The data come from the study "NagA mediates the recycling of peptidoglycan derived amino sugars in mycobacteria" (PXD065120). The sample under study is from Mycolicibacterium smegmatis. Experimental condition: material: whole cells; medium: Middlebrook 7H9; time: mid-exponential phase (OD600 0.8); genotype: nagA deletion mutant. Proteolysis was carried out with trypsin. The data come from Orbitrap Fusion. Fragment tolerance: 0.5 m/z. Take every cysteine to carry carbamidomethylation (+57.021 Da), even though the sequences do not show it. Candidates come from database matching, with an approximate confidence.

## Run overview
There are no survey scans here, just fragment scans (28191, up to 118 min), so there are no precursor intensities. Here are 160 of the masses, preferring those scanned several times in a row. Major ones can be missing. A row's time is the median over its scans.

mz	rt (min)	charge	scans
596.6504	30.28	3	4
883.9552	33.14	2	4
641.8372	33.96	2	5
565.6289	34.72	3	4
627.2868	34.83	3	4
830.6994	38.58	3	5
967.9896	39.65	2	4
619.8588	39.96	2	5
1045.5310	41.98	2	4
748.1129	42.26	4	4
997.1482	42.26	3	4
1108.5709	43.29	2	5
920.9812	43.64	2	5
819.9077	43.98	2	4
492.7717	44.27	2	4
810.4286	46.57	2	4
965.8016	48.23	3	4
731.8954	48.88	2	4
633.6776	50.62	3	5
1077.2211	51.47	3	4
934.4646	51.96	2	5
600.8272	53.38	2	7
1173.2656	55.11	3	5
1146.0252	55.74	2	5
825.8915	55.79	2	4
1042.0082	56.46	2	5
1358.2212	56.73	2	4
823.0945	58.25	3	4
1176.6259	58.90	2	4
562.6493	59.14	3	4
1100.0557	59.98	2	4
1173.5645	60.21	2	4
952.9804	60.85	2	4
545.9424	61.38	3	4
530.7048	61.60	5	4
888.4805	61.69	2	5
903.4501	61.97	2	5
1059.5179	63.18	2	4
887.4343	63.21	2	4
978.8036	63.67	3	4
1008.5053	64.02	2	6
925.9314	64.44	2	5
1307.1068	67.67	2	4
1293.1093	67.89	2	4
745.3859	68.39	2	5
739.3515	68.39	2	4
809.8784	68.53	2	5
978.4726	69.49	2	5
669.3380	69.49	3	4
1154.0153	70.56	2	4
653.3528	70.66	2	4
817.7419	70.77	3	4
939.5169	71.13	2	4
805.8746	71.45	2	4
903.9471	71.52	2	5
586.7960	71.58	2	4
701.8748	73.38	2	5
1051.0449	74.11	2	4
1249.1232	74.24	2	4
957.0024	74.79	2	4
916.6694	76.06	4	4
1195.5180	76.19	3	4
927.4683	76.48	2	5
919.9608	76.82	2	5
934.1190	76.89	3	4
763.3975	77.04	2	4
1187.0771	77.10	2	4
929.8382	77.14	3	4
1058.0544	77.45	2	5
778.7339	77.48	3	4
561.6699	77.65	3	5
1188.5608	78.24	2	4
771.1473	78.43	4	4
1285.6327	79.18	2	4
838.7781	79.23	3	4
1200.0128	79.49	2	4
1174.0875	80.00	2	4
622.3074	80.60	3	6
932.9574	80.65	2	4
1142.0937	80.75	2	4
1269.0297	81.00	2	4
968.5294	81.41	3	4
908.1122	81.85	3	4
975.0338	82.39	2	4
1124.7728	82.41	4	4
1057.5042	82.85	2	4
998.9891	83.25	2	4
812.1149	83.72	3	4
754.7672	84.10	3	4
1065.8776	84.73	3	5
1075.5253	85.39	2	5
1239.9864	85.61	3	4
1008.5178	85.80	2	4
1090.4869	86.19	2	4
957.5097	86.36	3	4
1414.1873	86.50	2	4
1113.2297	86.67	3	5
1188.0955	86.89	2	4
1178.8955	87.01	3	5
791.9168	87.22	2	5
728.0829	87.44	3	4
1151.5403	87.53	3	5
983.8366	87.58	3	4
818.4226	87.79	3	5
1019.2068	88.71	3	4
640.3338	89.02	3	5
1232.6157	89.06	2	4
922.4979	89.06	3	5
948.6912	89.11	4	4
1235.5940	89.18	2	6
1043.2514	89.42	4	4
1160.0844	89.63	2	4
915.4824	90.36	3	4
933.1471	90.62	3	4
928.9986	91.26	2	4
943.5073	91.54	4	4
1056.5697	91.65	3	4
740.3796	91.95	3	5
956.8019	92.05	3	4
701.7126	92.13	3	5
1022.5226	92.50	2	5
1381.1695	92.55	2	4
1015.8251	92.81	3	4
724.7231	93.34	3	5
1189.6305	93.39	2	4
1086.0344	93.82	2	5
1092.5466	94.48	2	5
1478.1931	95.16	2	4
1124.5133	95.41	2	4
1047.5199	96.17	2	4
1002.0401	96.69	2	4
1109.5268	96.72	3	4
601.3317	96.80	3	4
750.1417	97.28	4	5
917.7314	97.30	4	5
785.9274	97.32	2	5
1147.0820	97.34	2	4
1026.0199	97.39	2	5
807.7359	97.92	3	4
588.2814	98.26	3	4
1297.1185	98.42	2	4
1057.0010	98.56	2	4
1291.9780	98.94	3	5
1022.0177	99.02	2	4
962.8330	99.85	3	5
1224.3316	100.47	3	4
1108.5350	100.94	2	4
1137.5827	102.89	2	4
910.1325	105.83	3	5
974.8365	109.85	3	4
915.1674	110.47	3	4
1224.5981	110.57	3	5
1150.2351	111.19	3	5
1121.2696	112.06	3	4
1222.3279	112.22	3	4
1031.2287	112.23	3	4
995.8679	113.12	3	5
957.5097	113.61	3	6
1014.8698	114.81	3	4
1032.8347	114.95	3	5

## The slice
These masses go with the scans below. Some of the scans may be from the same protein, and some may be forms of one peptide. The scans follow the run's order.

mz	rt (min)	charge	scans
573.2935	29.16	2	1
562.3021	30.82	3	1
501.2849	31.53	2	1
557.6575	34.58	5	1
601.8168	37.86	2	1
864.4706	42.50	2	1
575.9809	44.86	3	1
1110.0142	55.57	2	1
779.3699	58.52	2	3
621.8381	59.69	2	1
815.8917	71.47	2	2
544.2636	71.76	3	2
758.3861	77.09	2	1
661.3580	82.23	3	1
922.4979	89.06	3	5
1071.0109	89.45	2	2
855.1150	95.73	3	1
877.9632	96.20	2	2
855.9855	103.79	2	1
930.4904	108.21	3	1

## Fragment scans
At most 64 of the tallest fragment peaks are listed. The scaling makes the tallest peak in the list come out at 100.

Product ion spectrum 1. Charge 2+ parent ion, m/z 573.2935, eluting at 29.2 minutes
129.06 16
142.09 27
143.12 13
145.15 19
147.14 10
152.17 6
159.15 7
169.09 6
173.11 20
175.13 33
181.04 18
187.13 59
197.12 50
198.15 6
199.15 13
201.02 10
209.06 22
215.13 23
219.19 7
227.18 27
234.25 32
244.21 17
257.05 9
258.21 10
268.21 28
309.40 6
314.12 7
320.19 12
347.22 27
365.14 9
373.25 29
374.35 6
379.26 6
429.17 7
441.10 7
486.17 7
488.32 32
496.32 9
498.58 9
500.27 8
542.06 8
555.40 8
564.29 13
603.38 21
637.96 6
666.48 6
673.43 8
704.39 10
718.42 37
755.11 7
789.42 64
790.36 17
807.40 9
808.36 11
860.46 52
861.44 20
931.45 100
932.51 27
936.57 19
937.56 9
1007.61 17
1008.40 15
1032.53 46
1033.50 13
Leading candidate: ITAAADDDVVR
Estimated probability: 99%
Annotated peaks:
175.13: y1
187.13: a2
197.12: b2-H2O
215.13: b2
258.21: a3
268.21: b3-H2O
373.25: y3
374.35: y3 M+1
488.32: y4
564.29: precursor-H2O^2
603.38: y5
718.42: y6
789.42: y7
790.36: y7 M+1
860.46: y8
861.44: y8 M+1
931.45: y9
932.51: y9 M+1
1032.53: y10
1033.50: y10 M+1

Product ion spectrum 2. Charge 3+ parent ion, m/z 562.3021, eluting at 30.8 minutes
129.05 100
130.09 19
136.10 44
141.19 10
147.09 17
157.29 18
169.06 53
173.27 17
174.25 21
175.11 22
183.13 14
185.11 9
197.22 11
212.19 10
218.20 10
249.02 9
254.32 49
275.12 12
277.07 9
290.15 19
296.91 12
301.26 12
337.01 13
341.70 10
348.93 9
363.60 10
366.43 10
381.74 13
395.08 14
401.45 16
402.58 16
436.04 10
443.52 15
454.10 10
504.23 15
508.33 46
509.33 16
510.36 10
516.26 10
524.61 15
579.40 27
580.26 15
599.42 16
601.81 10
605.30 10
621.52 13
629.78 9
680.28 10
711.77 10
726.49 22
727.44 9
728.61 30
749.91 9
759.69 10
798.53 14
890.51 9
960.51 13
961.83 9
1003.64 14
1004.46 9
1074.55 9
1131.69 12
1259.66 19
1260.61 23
Leading candidate: TKPVGAGAGGYFAPHVR
Estimated probability: 99%
Annotated peaks:
136.10: imm(Y)
175.11: y1
212.19: b2-H2O
290.15: y5^2
341.70: b8^2
508.33: y4
509.33: y4 M+1
579.40: y5
601.81: y12^2
726.49: y6
727.44: y6 M+1
728.61: y15^2
1003.64: y9
1004.46: y9 M+1
1074.55: y10
1131.69: y11
1259.66: y13

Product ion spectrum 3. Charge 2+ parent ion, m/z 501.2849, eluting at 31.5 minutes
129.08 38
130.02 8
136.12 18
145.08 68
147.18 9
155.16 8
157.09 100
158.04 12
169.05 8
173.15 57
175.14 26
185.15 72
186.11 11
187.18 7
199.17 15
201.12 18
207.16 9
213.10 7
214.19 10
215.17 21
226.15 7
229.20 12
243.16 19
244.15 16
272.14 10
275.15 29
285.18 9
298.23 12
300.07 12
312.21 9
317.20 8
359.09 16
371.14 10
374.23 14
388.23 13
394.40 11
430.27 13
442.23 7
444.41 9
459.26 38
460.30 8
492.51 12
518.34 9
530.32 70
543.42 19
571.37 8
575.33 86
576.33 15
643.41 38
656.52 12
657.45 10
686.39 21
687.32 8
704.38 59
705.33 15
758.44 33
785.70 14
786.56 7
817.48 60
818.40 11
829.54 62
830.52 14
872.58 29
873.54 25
Leading candidate: ALLEGGSVGAK
Estimated probability: 99%
Annotated peaks:
129.08: y1-H2O
147.18: y1
157.09: a2
185.15: b2
201.12: y2-NH3
275.15: y3
298.23: b3
374.23: y4
492.51: precursor-H2O^2
518.34: y6
575.33: y7
576.33: y7 M+1
686.39: y8-H2O
704.38: y8
705.33: y8 M+1
817.48: y9
818.40: y9 M+1

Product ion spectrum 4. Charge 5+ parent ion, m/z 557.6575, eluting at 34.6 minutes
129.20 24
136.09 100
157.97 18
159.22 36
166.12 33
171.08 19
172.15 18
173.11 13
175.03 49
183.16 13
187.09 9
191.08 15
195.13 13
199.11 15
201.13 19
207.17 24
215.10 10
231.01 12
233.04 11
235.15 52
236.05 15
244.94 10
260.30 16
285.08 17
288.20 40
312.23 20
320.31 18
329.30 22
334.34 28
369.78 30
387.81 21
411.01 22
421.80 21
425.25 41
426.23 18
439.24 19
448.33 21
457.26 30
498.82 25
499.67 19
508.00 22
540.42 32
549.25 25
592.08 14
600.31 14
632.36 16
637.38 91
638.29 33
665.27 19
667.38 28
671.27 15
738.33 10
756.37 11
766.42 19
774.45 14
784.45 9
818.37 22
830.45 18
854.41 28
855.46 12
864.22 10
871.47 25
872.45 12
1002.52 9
Leading candidate: EFRPHVM[Oxidation]TTYDENGGYPHPDHIR
Estimated probability: 99%
Annotated peaks:
136.09: imm(Y)
175.03: y1
288.20: y2
334.34: b5^2
387.81: y6^2
425.25: y3
457.26: b7^2
508.00: b8^2
540.42: y4
637.38: y5
638.29: y5 M+1
667.38: b5
756.37: y6-H2O
766.42: b6
774.45: y6
854.41: y7-NH3
855.46: y7-NH3 M+1
871.47: y7
872.45: y7 M+1

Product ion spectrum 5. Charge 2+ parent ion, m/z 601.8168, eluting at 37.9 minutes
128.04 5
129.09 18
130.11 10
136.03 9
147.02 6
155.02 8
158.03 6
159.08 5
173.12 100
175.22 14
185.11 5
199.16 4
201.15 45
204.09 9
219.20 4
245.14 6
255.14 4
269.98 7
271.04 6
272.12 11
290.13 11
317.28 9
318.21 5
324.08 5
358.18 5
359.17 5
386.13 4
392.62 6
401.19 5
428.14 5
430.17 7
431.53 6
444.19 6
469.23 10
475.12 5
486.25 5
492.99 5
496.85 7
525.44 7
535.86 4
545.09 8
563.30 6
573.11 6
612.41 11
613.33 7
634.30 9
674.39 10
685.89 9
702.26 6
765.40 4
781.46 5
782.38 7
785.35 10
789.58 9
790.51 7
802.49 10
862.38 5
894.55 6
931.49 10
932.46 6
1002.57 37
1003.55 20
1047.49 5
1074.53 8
Leading candidate: TVAEQDELLGK
Estimated probability: 99%
Annotated peaks:
129.09: y1-H2O
147.02: y1
173.12: a2
201.15: b2
204.09: y2
272.12: b3
317.28: y3
401.19: b4
674.39: y6
785.35: y7-NH3
802.49: y7
931.49: y8
932.46: y8 M+1
1002.57: y9
1003.55: y9 M+1

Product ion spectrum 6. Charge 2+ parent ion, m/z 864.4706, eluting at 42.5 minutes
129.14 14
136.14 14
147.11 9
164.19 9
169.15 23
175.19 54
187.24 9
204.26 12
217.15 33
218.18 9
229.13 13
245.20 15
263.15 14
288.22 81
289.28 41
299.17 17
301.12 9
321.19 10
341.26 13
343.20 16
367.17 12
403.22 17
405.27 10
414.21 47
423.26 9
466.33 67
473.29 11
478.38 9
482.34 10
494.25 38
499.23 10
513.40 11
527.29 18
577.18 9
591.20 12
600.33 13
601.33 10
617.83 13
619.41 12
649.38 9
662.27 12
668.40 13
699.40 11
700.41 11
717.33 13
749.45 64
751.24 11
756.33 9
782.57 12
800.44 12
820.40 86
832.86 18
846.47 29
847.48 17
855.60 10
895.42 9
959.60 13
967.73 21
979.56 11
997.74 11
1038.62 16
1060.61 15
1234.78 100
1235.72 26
Leading candidate: VAEGHPVAWIHATALR
Estimated probability: 90%
Annotated peaks:
175.19: y1
288.22: y2
341.26: y3-H2O
466.33: a5
494.25: b5
513.40: y5-H2O
591.20: b6
668.40: y6
855.60: precursor-H2O^2
967.73: y8
1038.62: y9
1060.61: b10
1234.78: y11
1235.72: y11 M+1

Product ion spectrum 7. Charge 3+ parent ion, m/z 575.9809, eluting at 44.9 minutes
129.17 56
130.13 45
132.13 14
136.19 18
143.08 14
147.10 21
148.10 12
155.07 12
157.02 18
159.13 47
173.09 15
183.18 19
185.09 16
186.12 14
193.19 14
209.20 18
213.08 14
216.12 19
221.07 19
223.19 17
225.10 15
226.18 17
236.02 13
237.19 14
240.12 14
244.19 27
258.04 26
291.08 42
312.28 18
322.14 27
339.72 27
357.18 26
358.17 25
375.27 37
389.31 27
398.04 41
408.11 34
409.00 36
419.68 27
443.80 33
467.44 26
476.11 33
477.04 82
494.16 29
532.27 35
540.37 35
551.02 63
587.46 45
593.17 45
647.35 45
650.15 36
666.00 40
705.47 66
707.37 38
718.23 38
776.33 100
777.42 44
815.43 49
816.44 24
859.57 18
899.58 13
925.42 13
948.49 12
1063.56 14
Leading candidate: NPLAHLHQPDITLEK
Estimated probability: 90%
Annotated peaks:
129.17: y1-H2O
147.10: y1
375.27: b10^3
389.31: y3
408.11: y7^2
666.00: y11^2
718.23: y6
815.43: y7
816.44: y7 M+1

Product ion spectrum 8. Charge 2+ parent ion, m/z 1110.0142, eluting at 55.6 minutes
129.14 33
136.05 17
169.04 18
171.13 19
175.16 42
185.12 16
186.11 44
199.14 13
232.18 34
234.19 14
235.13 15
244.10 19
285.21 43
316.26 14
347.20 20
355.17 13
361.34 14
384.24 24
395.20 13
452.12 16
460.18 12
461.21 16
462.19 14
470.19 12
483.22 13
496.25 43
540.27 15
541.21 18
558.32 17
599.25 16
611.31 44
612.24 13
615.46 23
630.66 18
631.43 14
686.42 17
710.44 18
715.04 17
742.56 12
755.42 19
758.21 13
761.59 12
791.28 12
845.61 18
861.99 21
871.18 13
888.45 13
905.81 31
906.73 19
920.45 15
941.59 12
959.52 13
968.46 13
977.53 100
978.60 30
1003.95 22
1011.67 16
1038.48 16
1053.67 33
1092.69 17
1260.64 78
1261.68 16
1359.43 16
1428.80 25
Leading candidate: STGDGSAGASPAPADGPLVDTYGR
Estimated probability: 99%
Annotated peaks:
136.05: imm(Y)
171.13: b2-H2O
175.16: y1
232.18: y2
395.20: y3
496.25: y4
558.32: b7-H2O
611.31: y5
612.24: y5 M+1
710.44: y6
715.04: y14^2
791.28: b10
888.45: b11
920.45: y8
959.52: b12 or y9-H2O
977.53: y9
978.60: y9 M+1
1038.48: b13-H2O
1092.69: y10
1260.64: y12
1261.68: y12 M+1
1428.80: y14

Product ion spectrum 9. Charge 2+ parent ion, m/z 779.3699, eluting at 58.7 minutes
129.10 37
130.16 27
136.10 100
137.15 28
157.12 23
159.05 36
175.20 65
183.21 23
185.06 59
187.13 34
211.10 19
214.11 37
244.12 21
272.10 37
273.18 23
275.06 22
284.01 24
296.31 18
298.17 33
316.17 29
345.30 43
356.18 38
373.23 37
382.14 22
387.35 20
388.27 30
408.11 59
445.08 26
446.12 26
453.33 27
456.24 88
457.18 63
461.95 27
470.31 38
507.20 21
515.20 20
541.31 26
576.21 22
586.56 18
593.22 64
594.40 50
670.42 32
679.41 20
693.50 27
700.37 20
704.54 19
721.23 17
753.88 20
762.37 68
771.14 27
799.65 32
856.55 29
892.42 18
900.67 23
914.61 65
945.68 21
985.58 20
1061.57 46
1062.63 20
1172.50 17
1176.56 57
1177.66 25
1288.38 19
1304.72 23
Leading candidate: QDTGSAPVPATM[Oxidation]NPR
Estimated probability: 20%
Other possibilities: GAEKAEGAAADVTPAEA (prob. 10%)
More than one sequence is compatible with the scan.
Annotated peaks, taking the likeliest candidate:
157.12: y1-H2O
175.20: y1
244.12: b2
272.10: y2
345.30: b3
515.20: y4-H2O
1172.50: b12

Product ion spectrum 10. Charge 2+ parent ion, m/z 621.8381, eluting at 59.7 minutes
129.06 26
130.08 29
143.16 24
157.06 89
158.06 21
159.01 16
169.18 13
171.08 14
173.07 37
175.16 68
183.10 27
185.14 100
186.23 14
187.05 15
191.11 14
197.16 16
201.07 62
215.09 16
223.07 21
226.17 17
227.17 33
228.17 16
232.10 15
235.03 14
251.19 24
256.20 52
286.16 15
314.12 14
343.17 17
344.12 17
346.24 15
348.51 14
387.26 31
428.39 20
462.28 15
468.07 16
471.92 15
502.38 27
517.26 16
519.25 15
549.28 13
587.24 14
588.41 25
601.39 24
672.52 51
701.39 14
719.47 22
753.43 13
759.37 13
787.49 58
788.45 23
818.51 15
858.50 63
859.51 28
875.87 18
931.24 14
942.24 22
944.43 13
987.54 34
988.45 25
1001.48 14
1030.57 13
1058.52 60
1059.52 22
Leading candidate: ALAEADAVDLVR
Estimated probability: 99%
Annotated peaks:
157.06: a2 or y1-H2O
175.16: y1
185.14: b2
256.20: b3
387.26: y3
502.38: y4
601.39: y5
672.52: y6
787.49: y7
788.45: y7 M+1
858.50: y8
859.51: y8 M+1
987.54: y9
988.45: y9 M+1
1058.52: y10
1059.52: y10 M+1

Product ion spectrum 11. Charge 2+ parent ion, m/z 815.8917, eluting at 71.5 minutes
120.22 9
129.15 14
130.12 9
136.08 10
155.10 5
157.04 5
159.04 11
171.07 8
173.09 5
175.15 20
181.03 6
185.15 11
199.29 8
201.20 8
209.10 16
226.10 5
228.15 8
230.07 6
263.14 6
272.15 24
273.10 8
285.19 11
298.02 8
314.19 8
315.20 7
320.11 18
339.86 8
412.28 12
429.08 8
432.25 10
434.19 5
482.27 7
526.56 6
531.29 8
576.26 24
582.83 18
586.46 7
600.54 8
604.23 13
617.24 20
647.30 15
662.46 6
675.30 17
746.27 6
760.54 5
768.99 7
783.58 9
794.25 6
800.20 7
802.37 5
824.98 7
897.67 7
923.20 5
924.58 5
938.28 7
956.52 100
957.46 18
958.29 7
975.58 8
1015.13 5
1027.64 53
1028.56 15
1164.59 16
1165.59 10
Leading candidate: GDFFHAPIEWQQR
Estimated probability: 99%
Annotated peaks:
120.22: imm(F)
155.10: b2-H2O
157.04: y1-H2O
159.04: imm(W)
173.09: b2
175.15: y1
285.19: y2-H2O
320.11: b3
576.26: a5
582.83: y9^2
604.23: b5
617.24: y4
647.30: a6 or y10-H2O^2
675.30: b6
746.27: y5
956.52: y7
957.46: y7 M+1
1027.64: y8
1028.56: y8 M+1
1164.59: y9
1165.59: y9 M+1

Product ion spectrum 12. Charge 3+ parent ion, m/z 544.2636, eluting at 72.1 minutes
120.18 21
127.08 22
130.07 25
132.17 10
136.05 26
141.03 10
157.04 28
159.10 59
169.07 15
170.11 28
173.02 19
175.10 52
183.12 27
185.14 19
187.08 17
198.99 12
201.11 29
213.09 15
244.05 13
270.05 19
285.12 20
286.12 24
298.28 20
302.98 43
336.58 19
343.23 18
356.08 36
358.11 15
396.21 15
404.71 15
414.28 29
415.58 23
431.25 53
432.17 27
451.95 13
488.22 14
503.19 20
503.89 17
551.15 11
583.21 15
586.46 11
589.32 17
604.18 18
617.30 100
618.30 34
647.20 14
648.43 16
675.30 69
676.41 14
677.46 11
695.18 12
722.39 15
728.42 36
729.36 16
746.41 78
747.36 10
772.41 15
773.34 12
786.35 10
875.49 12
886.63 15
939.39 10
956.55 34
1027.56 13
Same neutral mass as scan 11, in a different charge state. Recurring here: that scan's b2, b5, b6, y1, y4, y5, y7 and y8.
Leading candidate: GDFFHAPIEWQQR
Estimated probability: 99%
Annotated peaks:
120.18: imm(F)
159.10: imm(W)
173.02: b2
175.10: y1
286.12: y2-NH3
431.25: y3
604.18: b5
617.30: y4
618.30: y4 M+1
675.30: b6
676.41: b6 M+1
746.41: y5
747.36: y5 M+1
772.41: b7
956.55: y7
1027.56: y8

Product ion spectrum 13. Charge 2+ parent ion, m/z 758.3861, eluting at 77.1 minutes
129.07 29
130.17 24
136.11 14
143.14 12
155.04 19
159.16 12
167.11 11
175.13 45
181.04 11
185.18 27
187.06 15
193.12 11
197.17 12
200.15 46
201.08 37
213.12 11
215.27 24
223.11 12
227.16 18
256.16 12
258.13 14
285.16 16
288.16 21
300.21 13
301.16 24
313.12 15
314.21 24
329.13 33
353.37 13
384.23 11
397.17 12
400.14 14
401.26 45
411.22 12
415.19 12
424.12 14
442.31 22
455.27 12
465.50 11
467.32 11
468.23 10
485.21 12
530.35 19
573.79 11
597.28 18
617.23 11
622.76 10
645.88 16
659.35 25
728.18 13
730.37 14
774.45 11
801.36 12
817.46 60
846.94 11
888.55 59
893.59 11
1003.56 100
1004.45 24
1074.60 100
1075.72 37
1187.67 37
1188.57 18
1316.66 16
Leading candidate: GAAELADASAEELLR
Estimated probability: 99%
Annotated peaks:
129.07: b2
175.13: y1
200.15: b3
288.16: y2
301.16: a4
329.13: b4
384.23: y3-NH3
401.26: y3
442.31: b5
485.21: a6
530.35: y4
659.35: y5
730.37: y6
817.46: y7
888.55: y8
1003.56: y9
1004.45: y9 M+1
1074.60: y10
1075.72: y10 M+1
1187.67: y11
1188.57: y11 M+1
1316.66: y12

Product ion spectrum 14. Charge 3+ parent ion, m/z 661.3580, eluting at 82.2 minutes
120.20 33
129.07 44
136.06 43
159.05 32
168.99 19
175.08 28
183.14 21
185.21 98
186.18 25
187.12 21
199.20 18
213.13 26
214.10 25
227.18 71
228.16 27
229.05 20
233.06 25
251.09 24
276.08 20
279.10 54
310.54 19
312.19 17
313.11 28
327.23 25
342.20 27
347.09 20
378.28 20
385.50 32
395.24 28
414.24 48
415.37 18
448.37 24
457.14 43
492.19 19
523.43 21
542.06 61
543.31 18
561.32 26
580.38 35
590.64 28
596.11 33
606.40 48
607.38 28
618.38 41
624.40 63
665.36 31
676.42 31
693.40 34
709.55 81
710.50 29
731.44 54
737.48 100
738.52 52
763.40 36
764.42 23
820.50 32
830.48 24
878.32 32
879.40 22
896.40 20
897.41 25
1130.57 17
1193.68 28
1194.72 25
Leading candidate: ARVPVTLPEDDLFKGVEP
Estimated probability: 90%
Annotated peaks:
120.20: imm(F)
327.23: b3
395.24: y7^2
523.43: b5
580.38: b16^3
606.40: b6-H2O
624.40: b6
676.42: y6
737.48: b7
738.52: b7 M+1
878.32: y16^2
1193.68: b11
1194.72: b11 M+1

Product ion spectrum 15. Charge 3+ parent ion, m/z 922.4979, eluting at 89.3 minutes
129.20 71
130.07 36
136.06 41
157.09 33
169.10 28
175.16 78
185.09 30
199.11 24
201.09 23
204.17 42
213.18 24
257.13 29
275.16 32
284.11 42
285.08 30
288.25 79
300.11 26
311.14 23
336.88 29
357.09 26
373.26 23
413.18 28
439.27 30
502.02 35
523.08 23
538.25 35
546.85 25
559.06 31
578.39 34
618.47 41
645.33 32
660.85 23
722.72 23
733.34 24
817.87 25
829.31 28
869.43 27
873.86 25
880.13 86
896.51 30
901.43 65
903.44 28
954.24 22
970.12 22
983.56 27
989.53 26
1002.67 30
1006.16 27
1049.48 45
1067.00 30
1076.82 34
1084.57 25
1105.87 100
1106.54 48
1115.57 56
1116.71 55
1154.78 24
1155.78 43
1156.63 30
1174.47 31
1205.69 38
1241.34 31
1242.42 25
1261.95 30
Leading candidate: GGGLATVLSTARPGTVVLPDAVDNTDIR
Estimated probability: 90%
Annotated peaks:
157.09: y1-H2O
175.16: y1
257.13: a4
288.25: y2
439.27: b6-H2O
618.47: y5
733.34: y6
903.44: y8
1049.48: y20^2
1084.57: b12
1105.87: y21^2
1115.57: y10
1205.69: y23^2
1241.34: y24^2

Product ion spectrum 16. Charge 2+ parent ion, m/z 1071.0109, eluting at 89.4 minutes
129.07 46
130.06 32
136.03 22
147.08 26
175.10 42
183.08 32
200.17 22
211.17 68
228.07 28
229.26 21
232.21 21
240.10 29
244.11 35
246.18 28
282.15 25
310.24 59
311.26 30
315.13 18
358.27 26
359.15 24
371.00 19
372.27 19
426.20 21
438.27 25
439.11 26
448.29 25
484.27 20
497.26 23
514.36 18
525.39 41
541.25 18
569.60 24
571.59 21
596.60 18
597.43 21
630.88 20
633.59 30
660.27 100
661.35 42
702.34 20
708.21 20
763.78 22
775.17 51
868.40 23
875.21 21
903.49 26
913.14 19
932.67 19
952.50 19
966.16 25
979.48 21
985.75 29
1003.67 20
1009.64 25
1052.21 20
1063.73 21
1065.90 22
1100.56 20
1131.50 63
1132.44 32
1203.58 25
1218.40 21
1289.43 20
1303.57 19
Leading candidate: WGAPIVVDTAGALDDPDSEGR
Estimated probability: 99%
Annotated peaks:
175.10: y1
232.21: y2
244.11: b2
315.13: b3
448.29: y4
497.26: a5
525.39: b5
660.27: y6
661.35: y6 M+1
775.17: y7
1131.50: y11
1132.44: y11 M+1
1303.57: y13

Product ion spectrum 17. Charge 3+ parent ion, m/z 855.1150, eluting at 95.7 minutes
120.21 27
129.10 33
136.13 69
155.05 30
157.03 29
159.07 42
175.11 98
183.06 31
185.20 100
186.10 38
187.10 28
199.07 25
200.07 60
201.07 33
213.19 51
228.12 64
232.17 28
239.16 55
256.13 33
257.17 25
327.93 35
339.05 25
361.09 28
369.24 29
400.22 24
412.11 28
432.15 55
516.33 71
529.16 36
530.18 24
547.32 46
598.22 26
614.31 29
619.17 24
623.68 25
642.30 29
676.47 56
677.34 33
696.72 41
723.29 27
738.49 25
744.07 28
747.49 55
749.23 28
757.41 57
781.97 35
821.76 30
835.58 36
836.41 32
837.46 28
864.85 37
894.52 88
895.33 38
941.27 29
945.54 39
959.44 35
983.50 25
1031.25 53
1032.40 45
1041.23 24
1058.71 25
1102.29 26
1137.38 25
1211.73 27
Leading candidate: VRPGVDVLFLDTGYHFAETIGTR
Estimated probability: 99%
Annotated peaks:
120.21: imm(F)
136.13: imm(Y)
175.11: y1
228.12: a2
239.16: b2-NH3
256.13: b2
516.33: y9^2
547.32: y5
614.31: y16^3
676.47: y6
723.29: b7
747.49: y7
835.58: b15^2
864.85: y15^2
894.52: y8
895.33: y8 M+1
983.50: b9
1211.73: b11

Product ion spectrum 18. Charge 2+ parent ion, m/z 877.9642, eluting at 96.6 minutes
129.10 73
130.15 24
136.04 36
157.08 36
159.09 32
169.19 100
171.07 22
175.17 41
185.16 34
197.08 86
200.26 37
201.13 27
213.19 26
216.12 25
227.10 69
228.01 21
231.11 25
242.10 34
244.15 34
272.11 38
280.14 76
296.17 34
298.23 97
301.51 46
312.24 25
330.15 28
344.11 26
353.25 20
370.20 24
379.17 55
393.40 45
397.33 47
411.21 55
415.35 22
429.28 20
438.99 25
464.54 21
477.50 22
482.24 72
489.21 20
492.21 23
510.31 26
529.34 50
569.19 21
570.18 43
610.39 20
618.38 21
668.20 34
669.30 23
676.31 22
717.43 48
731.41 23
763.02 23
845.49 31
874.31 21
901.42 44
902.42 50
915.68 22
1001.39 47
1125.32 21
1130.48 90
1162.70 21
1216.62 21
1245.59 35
Relative to scan 14, this peptide measures about 227.14 Da lighter. Shared peaks include that scan's y6. Moved by the same mass: that scan's b5 to 296.17 (b3 here), b6 to 397.33 (b4 here), b7 to 510.31 (b5 here).
Leading candidate: VPVTLPEDDLFKGVEP
Estimated probability: 90%
Annotated peaks:
169.19: a2
197.08: b2
296.17: b3
344.11: y3
379.17: b4-H2O
397.33: b4
492.21: b5-H2O
510.31: b5
529.34: y5
676.31: y6
1245.59: y11

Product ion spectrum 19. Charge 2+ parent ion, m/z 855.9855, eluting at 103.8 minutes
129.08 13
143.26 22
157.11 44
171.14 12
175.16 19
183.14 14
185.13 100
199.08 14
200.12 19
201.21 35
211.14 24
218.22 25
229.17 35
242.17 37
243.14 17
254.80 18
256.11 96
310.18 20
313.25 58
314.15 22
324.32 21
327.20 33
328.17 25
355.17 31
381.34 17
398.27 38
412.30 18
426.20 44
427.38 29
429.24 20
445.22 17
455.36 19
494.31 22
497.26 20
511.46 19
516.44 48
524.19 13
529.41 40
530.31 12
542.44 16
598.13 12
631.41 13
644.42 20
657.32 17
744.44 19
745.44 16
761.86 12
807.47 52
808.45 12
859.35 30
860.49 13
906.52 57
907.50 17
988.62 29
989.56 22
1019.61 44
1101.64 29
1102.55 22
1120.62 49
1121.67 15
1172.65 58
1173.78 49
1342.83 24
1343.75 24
Leading candidate: LAALGIALEDLDAQVAK
Estimated probability: 99%
Annotated peaks:
129.08: y1-H2O
157.11: a2
185.13: b2
200.12: y2-H2O
218.22: y2
256.11: b3
398.27: a5
426.20: b5
445.22: y4
511.46: a6
516.44: y5
631.41: y6
744.44: y7
859.35: y8
860.49: y8 M+1
988.62: y9
989.56: y9 M+1
1101.64: y10
1102.55: y10 M+1
1172.65: y11
1173.78: y11 M+1
1342.83: y13
1343.75: y13 M+1

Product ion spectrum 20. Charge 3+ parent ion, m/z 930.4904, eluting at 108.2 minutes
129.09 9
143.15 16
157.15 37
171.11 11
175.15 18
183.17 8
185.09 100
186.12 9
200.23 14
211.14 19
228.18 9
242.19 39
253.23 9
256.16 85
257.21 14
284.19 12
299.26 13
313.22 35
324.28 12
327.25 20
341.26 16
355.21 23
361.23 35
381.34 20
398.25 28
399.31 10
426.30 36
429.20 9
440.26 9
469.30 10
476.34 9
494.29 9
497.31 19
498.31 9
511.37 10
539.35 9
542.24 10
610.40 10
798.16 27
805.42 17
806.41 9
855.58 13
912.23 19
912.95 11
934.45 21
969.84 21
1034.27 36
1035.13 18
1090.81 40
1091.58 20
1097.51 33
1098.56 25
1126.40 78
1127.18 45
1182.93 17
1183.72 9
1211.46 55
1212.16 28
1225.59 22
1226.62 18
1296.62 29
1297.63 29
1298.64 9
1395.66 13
Against scan 19, this peptide measures about 1078.49 Da heavier. The peaks in common include that scan's b2, b3 and b5. Shifted by that mass: scan 19's y2 to 1296.62 (y11 here).
Leading candidate: LAALGIALEDLDAQVAKYESEIDSVR
Estimated probability: 99%
Annotated peaks:
157.15: a2 or y1-H2O
175.15: y1
185.09: b2
228.18: a3
256.16: b3
341.26: a4
361.23: y3
398.25: a5
426.30: b5
476.34: y4
511.37: a6
539.35: b6
610.40: b7
798.16: y14^2
805.42: y7
806.41: y7 M+1
855.58: y15^2
912.23: y16^2
934.45: y8
969.84: y17^2
1034.27: y18^2
1090.81: y19^2
1097.51: y9
1098.56: y9 M+1
1126.40: y20^2
1182.93: y21^2
1211.46: y22^2
1225.59: y10
1226.62: y10 M+1
1296.62: y11
1297.63: y11 M+1
1395.66: y12

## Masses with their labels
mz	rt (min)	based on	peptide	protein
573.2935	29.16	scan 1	ITAAADDDVVR	Uncharacterized protein (A0R095)
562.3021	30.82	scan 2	TKPVGAGAGGYFAPHVR	Acetyl-CoA acetyltransferase (A0R4R1)
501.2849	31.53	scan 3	ALLEGGSVGAK	Uncharacterized protein (A0R095)
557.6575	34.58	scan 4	EFRPHVM[Oxidation]TTYDENGGYPHPDHIR	mca
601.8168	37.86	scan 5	TVAEQDELLGK	cysH
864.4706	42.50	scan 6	VAEGHPVAWIHATALR	Acetyl-CoA acetyltransferase (A0R4R1)
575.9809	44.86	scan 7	NPLAHLHQPDITLEK	Acetyl-CoA acetyltransferase (A0R4R1)
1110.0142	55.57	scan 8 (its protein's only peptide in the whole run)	STGDGSAGASPAPADGPLVDTYGR	moaA (rests on one peptide)
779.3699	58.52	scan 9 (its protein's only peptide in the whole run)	QDTGSAPVPATM[Oxidation]NPR (only a guess)	Uncharacterized protein (A0QT83), if the peptide is right (rests on one peptide)
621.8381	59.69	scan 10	ALAEADAVDLVR	Four-carbon acid sugar kinase family protein (I7G2P2)
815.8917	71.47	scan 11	GDFFHAPIEWQQR	mca
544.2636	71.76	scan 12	GDFFHAPIEWQQR	mca
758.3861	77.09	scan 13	GAAELADASAEELLR	cysH
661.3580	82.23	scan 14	ARVPVTLPEDDLFKGVEP	mca
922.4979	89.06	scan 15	GGGLATVLSTARPGTVVLPDAVDNTDIR	Four-carbon acid sugar kinase family protein (I7G2P2)
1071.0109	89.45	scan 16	WGAPIVVDTAGALDDPDSEGR	Four-carbon acid sugar kinase family protein (I7G2P2)
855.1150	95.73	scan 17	VRPGVDVLFLDTGYHFAETIGTR	cysH
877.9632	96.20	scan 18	VPVTLPEDDLFKGVEP	mca
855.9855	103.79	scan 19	LAALGIALEDLDAQVAK	Uncharacterized protein (A0R095)
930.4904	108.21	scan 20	LAALGIALEDLDAQVAKYESEIDSVR	Uncharacterized protein (A0R095)

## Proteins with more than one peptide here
- Scans 1, 3, 19 and 20: 4 peptides of Uncharacterized protein (MSMEG_4306, A0R095). These scans cover residues 51-76, 84-94 and 219-229 of its 242 residues.
- Scans 2, 6 and 7: 3 peptides of Acetyl-CoA acetyltransferase (MSMEG_5923, A0R4R1). These scans cover residues 132-148, 175-189 and 227-242 of its 392 residues.
- Scans 4, 11, 12, 14 and 18: 4 peptides of Mycothiol S-conjugate amidase (mca, A0R2W9). These scans cover residues 122-144, 247-259 and 271-288 of its 288 residues.
- Scans 5, 13 and 17: 3 peptides of Adenosine 5'-phosphosulfate reductase (cysH, A0R0W2). These scans cover residues 19-33, 61-83 and 102-112 of its 236 residues.
- Scans 10, 15 and 16: 3 peptides of Four-carbon acid sugar kinase family protein (MSMEI_0876, I7G2P2). These scans cover residues 48-59, 173-200 and 270-290 of its 425 residues.